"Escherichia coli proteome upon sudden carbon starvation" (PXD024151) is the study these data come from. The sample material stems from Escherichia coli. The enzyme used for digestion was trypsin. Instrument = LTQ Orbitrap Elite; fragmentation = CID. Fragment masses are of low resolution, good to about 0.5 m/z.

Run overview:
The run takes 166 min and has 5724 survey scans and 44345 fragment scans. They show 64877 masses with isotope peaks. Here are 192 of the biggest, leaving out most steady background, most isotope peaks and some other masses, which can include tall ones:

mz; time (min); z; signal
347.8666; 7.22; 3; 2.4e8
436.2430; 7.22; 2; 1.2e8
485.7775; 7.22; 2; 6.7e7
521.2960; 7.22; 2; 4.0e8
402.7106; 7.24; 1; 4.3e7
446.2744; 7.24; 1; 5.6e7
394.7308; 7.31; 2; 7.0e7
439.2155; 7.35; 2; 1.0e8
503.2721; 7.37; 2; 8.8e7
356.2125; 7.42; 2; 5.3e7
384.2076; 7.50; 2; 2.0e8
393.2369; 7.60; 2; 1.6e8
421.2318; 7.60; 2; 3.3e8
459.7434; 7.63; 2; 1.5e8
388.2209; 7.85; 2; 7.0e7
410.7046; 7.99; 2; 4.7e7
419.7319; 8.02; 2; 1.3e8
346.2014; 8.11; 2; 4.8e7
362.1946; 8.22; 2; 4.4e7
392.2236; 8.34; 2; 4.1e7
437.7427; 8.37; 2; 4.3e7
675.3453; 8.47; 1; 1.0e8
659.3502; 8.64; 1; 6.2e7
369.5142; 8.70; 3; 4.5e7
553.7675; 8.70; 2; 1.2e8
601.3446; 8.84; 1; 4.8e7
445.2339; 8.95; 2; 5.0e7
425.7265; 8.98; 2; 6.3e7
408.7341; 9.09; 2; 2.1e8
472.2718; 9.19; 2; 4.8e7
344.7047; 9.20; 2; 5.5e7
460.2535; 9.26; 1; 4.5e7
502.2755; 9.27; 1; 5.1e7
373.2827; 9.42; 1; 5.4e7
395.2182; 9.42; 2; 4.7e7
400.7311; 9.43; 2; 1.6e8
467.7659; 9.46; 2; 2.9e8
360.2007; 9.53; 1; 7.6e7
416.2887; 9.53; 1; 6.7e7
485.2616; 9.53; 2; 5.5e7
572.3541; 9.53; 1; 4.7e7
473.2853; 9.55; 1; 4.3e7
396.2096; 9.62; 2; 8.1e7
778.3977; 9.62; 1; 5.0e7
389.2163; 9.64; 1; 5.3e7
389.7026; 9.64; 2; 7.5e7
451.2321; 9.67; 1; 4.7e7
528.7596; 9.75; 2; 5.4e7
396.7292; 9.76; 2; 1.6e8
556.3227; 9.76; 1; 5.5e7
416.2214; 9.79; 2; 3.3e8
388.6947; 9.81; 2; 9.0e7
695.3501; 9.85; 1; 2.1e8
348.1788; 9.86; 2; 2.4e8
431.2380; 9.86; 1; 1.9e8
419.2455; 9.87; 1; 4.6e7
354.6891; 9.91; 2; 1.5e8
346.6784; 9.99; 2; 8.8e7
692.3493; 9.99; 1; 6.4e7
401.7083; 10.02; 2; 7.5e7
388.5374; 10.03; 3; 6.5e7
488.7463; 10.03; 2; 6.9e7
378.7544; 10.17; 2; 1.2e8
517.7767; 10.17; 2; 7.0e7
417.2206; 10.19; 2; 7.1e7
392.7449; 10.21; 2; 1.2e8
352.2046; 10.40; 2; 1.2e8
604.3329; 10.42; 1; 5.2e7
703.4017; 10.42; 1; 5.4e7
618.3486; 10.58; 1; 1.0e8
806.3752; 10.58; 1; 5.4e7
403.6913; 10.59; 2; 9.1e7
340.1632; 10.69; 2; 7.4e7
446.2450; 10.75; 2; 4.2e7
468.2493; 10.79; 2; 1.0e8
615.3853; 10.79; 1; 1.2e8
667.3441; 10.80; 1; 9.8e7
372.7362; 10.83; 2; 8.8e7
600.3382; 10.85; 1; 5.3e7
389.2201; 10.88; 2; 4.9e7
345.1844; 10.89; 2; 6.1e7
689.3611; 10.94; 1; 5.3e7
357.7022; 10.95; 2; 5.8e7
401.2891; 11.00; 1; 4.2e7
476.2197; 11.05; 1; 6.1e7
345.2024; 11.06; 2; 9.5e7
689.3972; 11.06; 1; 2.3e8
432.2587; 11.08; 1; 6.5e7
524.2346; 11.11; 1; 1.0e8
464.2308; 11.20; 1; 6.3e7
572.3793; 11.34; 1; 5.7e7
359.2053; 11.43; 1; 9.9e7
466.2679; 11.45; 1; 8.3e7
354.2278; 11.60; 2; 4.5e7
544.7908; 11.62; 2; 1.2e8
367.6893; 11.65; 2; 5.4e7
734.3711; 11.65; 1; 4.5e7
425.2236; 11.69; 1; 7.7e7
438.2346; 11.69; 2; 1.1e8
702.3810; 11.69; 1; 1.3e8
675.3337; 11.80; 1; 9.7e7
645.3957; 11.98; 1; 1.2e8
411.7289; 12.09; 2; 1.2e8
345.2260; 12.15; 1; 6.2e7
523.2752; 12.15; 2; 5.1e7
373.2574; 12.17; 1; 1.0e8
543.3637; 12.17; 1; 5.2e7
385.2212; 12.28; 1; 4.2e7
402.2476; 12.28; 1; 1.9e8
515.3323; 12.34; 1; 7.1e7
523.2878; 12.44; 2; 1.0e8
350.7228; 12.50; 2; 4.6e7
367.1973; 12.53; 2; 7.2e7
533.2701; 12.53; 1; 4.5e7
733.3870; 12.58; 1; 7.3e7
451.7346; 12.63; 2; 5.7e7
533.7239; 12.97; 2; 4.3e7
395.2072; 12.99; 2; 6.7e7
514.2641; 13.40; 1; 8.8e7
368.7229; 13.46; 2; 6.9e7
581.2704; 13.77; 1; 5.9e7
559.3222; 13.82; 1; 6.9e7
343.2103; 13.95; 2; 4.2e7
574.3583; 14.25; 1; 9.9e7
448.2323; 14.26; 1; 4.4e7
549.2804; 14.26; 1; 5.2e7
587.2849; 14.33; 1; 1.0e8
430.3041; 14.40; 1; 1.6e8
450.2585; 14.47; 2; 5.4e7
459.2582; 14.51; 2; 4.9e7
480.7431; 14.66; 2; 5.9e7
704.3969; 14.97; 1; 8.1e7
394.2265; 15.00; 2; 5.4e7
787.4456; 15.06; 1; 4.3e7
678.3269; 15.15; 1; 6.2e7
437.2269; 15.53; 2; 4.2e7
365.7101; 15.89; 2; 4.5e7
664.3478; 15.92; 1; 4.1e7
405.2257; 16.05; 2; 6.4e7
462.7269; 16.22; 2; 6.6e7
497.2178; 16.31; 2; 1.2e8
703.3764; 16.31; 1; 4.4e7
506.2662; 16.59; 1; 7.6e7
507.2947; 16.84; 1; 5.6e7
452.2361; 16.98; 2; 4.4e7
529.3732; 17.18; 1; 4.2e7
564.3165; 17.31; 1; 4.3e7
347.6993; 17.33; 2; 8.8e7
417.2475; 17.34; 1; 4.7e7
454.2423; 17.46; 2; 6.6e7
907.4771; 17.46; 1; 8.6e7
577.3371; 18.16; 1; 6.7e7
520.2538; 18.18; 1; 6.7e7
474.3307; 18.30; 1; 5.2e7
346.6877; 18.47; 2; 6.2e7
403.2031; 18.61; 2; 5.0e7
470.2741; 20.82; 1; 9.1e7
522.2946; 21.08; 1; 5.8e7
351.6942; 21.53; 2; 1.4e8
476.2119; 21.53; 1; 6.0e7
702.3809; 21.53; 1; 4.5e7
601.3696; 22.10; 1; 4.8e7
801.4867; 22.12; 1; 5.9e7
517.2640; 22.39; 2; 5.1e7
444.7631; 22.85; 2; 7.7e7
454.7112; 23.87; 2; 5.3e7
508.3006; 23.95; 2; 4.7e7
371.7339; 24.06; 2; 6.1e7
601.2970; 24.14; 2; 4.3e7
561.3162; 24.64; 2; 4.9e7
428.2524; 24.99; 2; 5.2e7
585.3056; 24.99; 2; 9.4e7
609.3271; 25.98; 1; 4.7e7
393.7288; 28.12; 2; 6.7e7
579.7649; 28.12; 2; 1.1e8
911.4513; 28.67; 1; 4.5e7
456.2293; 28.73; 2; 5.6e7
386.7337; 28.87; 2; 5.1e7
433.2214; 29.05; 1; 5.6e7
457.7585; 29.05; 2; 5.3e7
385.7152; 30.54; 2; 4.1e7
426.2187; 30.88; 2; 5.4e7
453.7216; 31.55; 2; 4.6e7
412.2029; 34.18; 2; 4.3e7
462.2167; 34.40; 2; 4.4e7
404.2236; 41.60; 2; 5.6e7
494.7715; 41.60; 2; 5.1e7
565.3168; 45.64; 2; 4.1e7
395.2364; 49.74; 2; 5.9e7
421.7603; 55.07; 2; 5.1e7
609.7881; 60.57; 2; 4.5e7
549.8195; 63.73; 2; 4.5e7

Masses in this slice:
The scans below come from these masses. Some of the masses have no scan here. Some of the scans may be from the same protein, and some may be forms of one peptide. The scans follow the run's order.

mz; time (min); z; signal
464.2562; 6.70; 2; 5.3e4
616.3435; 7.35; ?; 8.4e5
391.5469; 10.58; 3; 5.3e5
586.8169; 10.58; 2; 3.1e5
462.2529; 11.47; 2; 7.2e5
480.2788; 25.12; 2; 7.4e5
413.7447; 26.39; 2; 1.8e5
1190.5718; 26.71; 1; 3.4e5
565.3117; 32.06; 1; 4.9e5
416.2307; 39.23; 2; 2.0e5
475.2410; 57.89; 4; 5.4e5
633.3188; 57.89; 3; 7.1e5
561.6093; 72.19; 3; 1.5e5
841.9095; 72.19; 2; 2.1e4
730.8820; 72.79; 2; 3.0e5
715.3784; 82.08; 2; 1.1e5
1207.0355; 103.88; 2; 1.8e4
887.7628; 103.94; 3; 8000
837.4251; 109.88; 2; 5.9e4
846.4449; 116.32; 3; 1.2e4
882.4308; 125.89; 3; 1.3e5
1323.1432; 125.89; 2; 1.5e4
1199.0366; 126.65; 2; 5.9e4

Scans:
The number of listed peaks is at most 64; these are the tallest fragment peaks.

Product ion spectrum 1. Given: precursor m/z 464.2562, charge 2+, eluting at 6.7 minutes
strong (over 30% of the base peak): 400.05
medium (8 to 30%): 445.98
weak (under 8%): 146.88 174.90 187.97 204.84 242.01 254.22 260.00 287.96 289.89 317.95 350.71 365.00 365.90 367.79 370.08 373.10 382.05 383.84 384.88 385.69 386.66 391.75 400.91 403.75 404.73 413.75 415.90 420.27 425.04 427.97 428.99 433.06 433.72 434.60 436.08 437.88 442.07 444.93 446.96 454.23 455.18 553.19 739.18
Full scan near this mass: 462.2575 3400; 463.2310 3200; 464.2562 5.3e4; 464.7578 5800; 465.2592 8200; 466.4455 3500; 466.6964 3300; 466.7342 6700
Best match: TSGEKHLR [probable]
Marked peaks:
413.75,y7^2

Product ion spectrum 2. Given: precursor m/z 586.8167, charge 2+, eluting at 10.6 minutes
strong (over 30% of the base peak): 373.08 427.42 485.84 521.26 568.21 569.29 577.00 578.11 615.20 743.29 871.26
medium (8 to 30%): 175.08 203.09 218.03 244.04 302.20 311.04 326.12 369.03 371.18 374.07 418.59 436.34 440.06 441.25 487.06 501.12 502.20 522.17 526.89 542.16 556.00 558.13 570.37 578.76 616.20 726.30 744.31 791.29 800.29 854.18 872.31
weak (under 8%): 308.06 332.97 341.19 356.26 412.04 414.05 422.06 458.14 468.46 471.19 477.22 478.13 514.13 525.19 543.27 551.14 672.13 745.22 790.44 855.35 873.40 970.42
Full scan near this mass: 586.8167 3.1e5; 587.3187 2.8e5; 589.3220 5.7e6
Best match: MAVQQNKPTR [confident]
Marked peaks:
175.08,y1
203.09,b2
302.20,b3
308.06,y5^2
373.08,y3
374.07,y3 isotope
412.04,b4-18
436.34,y7^2
485.84,y8^2
501.12,y4
521.26,y9^2
558.13,b5
615.20,y5
616.20,y5 isotope
672.13,b6
726.30,y6-17
743.29,y6
744.31,y6 isotope
800.29,b7
871.26,y7
872.31,y7 isotope

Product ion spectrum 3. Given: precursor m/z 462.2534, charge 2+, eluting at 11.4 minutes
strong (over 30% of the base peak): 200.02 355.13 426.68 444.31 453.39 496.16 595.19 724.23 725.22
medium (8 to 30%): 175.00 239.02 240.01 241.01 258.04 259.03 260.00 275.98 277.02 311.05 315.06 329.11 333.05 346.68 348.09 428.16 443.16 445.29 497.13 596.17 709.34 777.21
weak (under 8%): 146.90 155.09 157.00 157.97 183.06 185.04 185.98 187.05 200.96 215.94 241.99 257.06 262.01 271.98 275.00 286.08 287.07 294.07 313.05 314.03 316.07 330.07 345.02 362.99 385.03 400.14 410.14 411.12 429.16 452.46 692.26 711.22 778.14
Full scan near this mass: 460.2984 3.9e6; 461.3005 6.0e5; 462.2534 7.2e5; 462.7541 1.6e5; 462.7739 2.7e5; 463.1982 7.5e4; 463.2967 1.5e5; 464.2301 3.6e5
Best match: AKEVYSAR [confident]
Marked peaks:
157.00,y1-18
157.97,y1-17
175.00,y1
183.06,b2-17
200.02,b2
311.05,b3-18
315.06,y3-18
329.11,b3
333.05,y3
400.14,a4
410.14,b4-18
426.68,y7^2
428.16,b4
429.16,b4 isotope
453.39,p-18^2
496.16,y4
497.13,y4 isotope
595.19,y5
596.17,y5 isotope
724.23,y6
725.22,y6 isotope

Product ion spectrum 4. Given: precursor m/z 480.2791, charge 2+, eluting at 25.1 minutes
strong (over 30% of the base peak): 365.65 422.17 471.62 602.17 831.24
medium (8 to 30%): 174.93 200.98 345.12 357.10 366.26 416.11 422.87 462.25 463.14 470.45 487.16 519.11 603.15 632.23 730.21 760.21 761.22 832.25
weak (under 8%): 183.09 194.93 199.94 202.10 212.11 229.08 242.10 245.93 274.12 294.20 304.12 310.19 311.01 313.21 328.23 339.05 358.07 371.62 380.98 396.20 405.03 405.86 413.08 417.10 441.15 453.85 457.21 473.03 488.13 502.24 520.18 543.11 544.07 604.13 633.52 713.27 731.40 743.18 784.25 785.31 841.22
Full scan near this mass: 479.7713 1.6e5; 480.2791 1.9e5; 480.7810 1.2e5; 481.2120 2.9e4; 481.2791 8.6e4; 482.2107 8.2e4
Best match: KAQLNMVR [confident]
Marked peaks:
174.93,y1
183.09,b2-17
199.94,b2
274.12,y2
311.01,b3-17
405.03,y3
405.86,y3 isotope
413.08,a4
416.11,y7^2
441.15,b4
519.11,y4
520.18,y4 isotope
632.23,y5
743.18,y6-17
760.21,y6
761.22,y6 isotope
785.31,b7
831.24,y7
832.25,y7 isotope

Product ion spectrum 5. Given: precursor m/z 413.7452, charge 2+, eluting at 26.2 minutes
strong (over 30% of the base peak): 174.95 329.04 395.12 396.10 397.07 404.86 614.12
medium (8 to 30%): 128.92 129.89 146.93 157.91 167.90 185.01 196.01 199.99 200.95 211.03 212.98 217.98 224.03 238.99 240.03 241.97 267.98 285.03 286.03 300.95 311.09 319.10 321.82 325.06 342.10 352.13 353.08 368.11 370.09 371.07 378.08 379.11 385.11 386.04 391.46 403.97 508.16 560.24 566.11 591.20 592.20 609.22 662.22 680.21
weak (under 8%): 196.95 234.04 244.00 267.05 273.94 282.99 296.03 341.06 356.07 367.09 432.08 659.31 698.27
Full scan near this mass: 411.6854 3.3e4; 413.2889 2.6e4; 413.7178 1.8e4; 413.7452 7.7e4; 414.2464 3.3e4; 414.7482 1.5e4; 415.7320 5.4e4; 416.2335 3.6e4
Best match: no peptide assigned

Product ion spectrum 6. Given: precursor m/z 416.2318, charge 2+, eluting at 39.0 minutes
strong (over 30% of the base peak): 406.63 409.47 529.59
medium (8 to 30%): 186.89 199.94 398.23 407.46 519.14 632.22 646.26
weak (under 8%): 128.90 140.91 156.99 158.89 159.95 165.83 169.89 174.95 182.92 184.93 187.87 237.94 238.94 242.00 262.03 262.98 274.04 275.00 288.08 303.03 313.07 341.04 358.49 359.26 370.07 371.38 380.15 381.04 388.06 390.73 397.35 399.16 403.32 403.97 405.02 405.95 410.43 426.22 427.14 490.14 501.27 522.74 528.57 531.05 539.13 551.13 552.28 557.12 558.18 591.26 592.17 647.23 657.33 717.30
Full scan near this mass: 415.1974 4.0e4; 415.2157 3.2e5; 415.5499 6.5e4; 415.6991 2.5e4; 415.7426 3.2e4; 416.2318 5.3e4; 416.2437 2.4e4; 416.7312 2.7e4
Relative to scan 4, the neutral mass is about 128.09 Da lighter. The peaks in common include that scan's y1, y2, y4 and y5. Moved by the same mass: that scan's b4 to 313.07 (b3 here).
Best match: AQLNMVR [confident]
Marked peaks:
156.99,y1-18
174.95,y1
182.92,b2-17
199.94,b2
274.04,y2
313.07,b3
427.14,b4
519.14,y4
558.18,b5
632.22,y5

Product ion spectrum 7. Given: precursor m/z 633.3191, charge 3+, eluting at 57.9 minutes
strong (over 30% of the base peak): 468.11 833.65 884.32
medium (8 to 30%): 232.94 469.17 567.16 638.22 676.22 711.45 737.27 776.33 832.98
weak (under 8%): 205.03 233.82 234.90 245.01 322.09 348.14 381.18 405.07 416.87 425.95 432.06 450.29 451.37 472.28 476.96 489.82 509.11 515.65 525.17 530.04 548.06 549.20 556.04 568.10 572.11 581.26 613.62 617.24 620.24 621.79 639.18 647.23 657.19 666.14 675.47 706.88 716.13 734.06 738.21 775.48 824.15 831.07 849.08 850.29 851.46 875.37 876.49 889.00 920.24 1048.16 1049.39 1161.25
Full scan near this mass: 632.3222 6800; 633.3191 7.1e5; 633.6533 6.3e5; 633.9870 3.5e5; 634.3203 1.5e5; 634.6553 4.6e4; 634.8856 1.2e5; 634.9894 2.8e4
Best match: MTDEAGEDAKLVAVPHSK [confident]
Marked peaks:
205.03,a2
232.94,b2
468.11,y4
469.17,y4 isotope
476.96,b4
530.04,b5-18
548.06,b5
567.16,y5
568.10,y5 isotope
581.26,b11^2
620.24,y6-18
638.22,y6
639.18,y6 isotope
647.23,y12^2
666.14,b13^2
676.22,y13^2
711.45,y14^2
716.13,b7-18
734.06,b7
737.27,y7
738.21,y7 isotope
776.33,y15^2
832.98,b16^2
833.65,y16^2
849.08,b8
850.29,y8
851.46,y8 isotope
884.32,y17^2
920.24,b9

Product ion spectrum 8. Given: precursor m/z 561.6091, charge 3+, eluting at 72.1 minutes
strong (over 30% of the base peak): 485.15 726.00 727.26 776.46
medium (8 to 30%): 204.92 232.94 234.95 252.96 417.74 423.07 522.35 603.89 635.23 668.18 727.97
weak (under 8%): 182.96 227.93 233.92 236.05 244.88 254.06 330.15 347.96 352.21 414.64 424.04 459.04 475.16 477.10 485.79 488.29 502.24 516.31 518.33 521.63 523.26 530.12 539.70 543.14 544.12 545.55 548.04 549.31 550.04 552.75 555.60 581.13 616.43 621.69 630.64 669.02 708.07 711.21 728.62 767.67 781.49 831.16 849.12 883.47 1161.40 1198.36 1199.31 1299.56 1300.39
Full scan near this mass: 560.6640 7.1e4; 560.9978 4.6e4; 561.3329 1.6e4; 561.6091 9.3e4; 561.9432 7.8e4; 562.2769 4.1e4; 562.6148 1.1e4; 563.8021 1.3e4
Compared with scan 7, the neutral mass is about 215.13 Da lighter. The peaks in common include scan 7's b2, b4, b5, b8 and b11^2. Moved by the same mass: that scan's y4 to 252.96 (y2 here), y5 to 352.21 (y3 here), y6 to 423.07 (y4 here), y7 to 522.35 (y5 here), y8 to 635.23 (y6 here).
Best match: MTDEAGEDAKLVAVPH [confident]
Marked peaks:
204.92,a2
232.94,b2
234.95,y2-18
252.96,y2
347.96,b3
352.21,y3
417.74,y8^2
423.07,y4
424.04,y4 isotope
475.16,y9^2
477.10,b4
522.35,y5
523.26,y5 isotope
530.12,b5-18
539.70,y10^2
548.04,b5
581.13,b11^2
603.89,y12^2
621.69,b12-18^2
630.64,b12^2
635.23,y6
668.18,y13^2
726.00,y14^2
776.46,y15^2
831.16,b8-18
849.12,b8
1161.40,b11

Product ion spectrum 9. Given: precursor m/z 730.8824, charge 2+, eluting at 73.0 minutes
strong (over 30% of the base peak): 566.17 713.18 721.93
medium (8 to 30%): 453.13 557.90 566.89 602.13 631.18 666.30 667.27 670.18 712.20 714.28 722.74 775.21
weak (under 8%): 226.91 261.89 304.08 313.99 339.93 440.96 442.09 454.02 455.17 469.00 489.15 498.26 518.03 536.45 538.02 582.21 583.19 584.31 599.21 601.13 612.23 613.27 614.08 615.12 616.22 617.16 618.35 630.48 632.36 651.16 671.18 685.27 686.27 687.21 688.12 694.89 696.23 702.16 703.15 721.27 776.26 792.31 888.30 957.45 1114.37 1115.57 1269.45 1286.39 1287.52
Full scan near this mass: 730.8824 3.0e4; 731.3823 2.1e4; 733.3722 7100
Best match: unknown

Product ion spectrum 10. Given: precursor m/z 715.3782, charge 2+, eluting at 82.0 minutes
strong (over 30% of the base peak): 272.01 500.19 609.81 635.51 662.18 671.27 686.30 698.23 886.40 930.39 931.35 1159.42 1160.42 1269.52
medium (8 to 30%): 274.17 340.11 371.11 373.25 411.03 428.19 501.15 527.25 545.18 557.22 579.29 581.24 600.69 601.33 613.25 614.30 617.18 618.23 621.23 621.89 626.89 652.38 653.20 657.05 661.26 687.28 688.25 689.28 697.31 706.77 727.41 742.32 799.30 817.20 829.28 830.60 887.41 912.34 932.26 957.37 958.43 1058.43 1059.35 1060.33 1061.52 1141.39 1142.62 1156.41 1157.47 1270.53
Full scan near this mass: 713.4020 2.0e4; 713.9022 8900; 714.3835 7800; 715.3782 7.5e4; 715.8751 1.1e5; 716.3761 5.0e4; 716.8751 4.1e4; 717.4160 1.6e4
Best match: LKIEEESTPEIAA [confident]
Marked peaks:
274.17,y3
500.19,y5
501.15,y5 isotope
601.33,y6
613.25,b5
635.51,b11^2
688.25,y7
742.32,b6
799.30,y8-18
817.20,y8
829.28,b7
912.34,b8-18
930.39,b8
931.35,b8 isotope
1156.41,b10
1157.47,b10 isotope
1269.52,b11
1270.53,b11 isotope

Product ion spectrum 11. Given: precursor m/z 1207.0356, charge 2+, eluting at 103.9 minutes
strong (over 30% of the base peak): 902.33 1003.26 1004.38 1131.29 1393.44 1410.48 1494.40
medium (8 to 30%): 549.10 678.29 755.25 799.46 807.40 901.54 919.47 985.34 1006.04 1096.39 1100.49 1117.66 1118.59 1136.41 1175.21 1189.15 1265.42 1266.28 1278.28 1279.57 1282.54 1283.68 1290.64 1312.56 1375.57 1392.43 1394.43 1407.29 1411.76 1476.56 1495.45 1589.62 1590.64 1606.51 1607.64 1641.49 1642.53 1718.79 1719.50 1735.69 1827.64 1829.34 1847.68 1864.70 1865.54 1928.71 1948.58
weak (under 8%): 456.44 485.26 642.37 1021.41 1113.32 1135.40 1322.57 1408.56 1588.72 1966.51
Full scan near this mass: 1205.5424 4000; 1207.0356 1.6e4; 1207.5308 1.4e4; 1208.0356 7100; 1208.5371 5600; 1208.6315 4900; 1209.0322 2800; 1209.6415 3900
Best match: QKLDTWFSEM(ox)QPVEETQDGE [confident]
Marked peaks:
485.26,b4
549.10,y5
678.29,y6
755.25,b6-17
902.33,b7-17
919.47,b7
985.34,y9-18
1003.26,y9
1004.38,y9 isotope
1113.32,y10-18
1131.29,y10
1135.40,b9
1265.42,b10-17
1266.28,b10-17 isotope
1278.28,y11
1282.54,b10
1283.68,b10 isotope
1392.43,b11-18
1393.44,b11-17
1394.43,b11-17 isotope
1407.29,y12
1410.48,b11
1494.40,y13
1495.45,y13 isotope
1588.72,b13-18
1589.62,b13-17
1590.64,b13-17 isotope
1606.51,b13
1607.64,b13 isotope
1641.49,y14
1642.53,y14 isotope
1735.69,b14
1827.64,y15
1847.68,b15-17
1864.70,b15
1865.54,b15 isotope
1928.71,y16

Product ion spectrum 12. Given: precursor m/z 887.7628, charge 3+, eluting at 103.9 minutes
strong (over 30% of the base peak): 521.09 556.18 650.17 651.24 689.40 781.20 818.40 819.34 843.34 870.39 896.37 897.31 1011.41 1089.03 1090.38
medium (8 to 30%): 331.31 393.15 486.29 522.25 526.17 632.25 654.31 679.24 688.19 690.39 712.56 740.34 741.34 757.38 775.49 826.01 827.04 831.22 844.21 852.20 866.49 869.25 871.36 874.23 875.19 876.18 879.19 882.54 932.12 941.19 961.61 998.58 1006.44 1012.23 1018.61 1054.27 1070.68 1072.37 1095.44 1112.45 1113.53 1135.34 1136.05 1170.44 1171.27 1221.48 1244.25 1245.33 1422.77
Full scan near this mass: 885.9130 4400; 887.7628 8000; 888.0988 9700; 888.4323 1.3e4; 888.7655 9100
Best match: DGAQLAALRPEVAEQTETMEQAM(ox)R [confident]
Marked peaks:
393.15,y3
521.09,y4
556.18,b6
650.17,y5
651.24,y5 isotope
679.24,y17^3
740.34,b8
775.49,b15^2
781.20,y6
826.01,b16^2 or y14-18^2
896.37,b9
897.31,b9 isotope
932.12,b18-18^2
941.19,b18^2
961.61,y16^2
1006.44,b19^2
1011.41,y8
1012.23,y8 isotope
1089.03,y19^2
1112.45,y9
1113.53,y9 isotope
1170.44,b22^2
1221.48,b12
1244.25,b23^2
1245.33,y22^2

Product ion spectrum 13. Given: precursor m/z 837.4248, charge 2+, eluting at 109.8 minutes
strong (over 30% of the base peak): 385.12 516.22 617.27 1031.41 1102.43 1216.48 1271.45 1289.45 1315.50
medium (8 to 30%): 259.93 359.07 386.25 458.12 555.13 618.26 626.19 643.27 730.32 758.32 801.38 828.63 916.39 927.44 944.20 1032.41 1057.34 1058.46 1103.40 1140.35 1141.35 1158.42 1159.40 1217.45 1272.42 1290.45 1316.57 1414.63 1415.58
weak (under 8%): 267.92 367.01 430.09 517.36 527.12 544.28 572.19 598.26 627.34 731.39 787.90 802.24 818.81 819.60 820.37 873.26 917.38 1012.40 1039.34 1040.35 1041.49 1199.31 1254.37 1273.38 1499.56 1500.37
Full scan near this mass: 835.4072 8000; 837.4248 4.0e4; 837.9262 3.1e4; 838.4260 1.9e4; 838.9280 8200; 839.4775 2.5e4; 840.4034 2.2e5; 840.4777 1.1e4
Best match: VC(cam)VVNADDALTMPIR [confident]
Marked peaks:
259.93,b2
359.07,b3
385.12,y3
386.25,y3 isotope
430.09,a4
458.12,b4
516.22,y4
517.36,y4 isotope
544.28,a5
555.13,b5-17
572.19,b5
617.27,y5
618.26,y5 isotope
626.19,b6-17
627.34,b6-17 isotope
643.27,b6
730.32,y6
731.39,y6 isotope
758.32,b7
787.90,y14^2
801.38,y7
802.24,y7 isotope
828.63,p-18^2
873.26,b8
916.39,y8
917.38,y8 isotope
944.20,b9
1031.41,y9
1032.41,y9 isotope
1039.34,b10-18
1040.35,b10-17
1041.49,b10-17 isotope
1057.34,b10
1058.46,b10 isotope
1102.43,y10
1103.40,y10 isotope
1140.35,b11-18
1141.35,b11-18 isotope
1158.42,b11
1159.40,b11 isotope
1216.48,y11
1217.45,y11 isotope
1271.45,b12-18
1289.45,b12
1290.45,b12 isotope
1315.50,y12
1316.57,y12 isotope
1414.63,y13
1415.58,y13 isotope
1499.56,b14
1500.37,b14 isotope

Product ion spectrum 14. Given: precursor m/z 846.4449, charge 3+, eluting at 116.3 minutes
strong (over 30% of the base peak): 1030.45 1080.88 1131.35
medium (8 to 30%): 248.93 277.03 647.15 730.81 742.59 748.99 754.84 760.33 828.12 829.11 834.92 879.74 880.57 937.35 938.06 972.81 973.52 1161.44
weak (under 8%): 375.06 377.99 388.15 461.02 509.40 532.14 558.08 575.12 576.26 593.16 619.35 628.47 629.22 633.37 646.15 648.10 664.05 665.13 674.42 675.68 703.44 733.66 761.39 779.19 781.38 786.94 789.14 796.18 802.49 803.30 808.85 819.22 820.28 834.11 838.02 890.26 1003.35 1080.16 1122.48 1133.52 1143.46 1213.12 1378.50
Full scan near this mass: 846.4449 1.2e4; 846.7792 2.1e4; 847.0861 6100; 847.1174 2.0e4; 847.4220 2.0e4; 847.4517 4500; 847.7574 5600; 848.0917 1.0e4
Best match: LYTTNADGELITIDTADNKILSR [probable]
Marked peaks:
248.93,a2
277.03,b2
375.06,y3
377.99,b3
575.12,b5-18
576.26,b5-17
593.16,b5
646.15,b6-18
647.15,b6-17 or b12^2
703.44,b13^2
730.81,y13^2
779.19,b7
786.94,y14^2
819.22,b8-17
879.74,y16^2
937.35,y17^2 or a9
972.81,y18^2
1030.45,y19^2
1080.88,y20^2
1131.35,y21^2

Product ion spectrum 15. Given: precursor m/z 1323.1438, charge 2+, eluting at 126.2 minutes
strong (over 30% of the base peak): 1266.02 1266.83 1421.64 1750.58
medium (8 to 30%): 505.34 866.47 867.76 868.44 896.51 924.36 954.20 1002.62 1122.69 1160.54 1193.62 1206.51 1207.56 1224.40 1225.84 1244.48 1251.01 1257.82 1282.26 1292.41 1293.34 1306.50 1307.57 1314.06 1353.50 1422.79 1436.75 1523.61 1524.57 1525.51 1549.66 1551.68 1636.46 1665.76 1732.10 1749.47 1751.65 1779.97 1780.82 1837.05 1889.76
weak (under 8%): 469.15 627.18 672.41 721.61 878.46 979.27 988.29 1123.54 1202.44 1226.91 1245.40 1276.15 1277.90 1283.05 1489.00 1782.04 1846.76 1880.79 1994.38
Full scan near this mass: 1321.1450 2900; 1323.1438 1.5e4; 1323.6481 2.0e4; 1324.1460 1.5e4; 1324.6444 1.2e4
Best match: DGAQLAALRPEVAEQTETMEQAMR [probable]
Marked peaks:
505.34,y4
627.18,b7
866.47,y7 or y15-18^2
868.44,a9
878.46,b9-18
896.51,b9
1122.69,b11
1123.54,b11 isotope
1193.62,a12
1206.51,y10-18
1207.56,y10-17
1224.40,y10
1266.02,y23^2
1292.41,b13
1314.06,p-18^2
1353.50,y11
1421.64,b14
1422.79,b14 isotope
1523.61,y13
1524.57,y13 isotope
1549.66,b15
1749.47,y15
1779.97,b17
1880.79,b18

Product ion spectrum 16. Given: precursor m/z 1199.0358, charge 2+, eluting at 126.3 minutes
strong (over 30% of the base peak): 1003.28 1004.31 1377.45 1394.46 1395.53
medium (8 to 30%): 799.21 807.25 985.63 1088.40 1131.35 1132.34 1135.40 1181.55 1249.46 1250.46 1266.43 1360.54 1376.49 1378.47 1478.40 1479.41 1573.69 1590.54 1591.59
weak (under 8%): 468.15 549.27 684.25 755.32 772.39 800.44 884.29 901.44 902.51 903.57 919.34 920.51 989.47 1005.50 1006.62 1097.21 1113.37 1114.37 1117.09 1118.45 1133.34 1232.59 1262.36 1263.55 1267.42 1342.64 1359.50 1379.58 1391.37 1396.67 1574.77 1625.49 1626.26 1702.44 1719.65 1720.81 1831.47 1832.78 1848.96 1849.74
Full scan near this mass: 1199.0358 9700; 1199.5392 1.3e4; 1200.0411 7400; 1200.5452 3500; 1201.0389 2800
Compared with scan 11, the neutral mass is about 16.00 Da lighter. Recurring here: scan 11's b7, b9, y5, y9 and y10. Shifted by that mass: scan 11's b10 to 1266.43, b11 to 1394.46, b13 to 1590.54, b14 to 1719.65, y11 to 1262.36.
Best match: QKLDTWFSEMQPVEETQDGE [confident]
Marked peaks:
468.15,b4-17
549.27,y5
755.32,b6-17
772.39,b6
807.25,y7
901.44,b7-18
919.34,b7
989.47,b8-17
1003.28,y9
1004.31,y9 isotope
1113.37,y10-18
1118.45,b9-17
1131.35,y10
1132.34,y10 isotope
1135.40,b9
1249.46,b10-17
1250.46,b10-17 isotope
1262.36,y11
1263.55,y11 isotope
1266.43,b10
1267.42,b10 isotope
1376.49,b11-18
1377.45,b11-17
1378.47,b11-17 isotope
1391.37,y12
1394.46,b11
1395.53,b11 isotope
1478.40,y13
1479.41,y13 isotope
1573.69,b13-17
1574.77,b13-17 isotope
1590.54,b13
1625.49,y14
1719.65,b14
1720.81,b14 isotope

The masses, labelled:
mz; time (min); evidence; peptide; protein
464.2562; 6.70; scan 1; TSGEKHLR; rpmF
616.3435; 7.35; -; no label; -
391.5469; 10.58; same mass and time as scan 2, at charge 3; MAVQQNKPTR; rpmF
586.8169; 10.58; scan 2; MAVQQNKPTR; rpmF
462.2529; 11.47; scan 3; AKEVYSAR; ratA
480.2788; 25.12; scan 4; KAQLNMVR; engB
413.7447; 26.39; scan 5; no label; -
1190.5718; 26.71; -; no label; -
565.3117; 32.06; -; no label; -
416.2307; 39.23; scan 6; AQLNMVR; engB
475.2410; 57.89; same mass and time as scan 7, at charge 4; MTDEAGEDAKLVAVPHSK; ppa
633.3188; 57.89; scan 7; MTDEAGEDAKLVAVPHSK; ppa
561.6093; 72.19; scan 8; MTDEAGEDAKLVAVPH; ppa
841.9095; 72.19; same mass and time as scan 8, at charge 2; MTDEAGEDAKLVAVPH; ppa
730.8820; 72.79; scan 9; no label; -
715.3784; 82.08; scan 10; LKIEEESTPEIAA; ppx
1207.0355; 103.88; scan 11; QKLDTWFSEM(ox)QPVEETQDGE; engB
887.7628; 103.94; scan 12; DGAQLAALRPEVAEQTETMEQAM(ox)R; murD
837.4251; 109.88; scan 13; VC(cam)VVNADDALTMPIR; murD
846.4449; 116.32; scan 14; LYTTNADGELITIDTADNKILSR; yncE
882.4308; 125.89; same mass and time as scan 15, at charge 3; DGAQLAALRPEVAEQTETMEQAMR; murD
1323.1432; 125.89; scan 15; DGAQLAALRPEVAEQTETMEQAMR; murD
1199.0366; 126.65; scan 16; QKLDTWFSEMQPVEETQDGE; engB

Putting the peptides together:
- Scans 1 and 2: 2 peptides of Large ribosomal subunit protein bL32 (rpmF, P0A7N5). These scans cover residues 1-10 and 33-40 of its 57 residues.
- Scans 4, 6, 11 and 16: 3 peptides of Probable GTP-binding protein EngB (engB, P0A6P7). These scans cover residues 156-163 and 191-210 of its 210 residues.
- Scans 7 and 8: 2 peptides of Inorganic pyrophosphatase (ppa, P0A7B0). These scans cover residues 96-113 of its 176 residues.
- Scans 12, 13 and 15: 2 peptides of UDP-N-acetylmuramoylalanine--D-glutamate ligase (murD, P14900). These scans cover residues 208-222 and 373-396 of its 438 residues.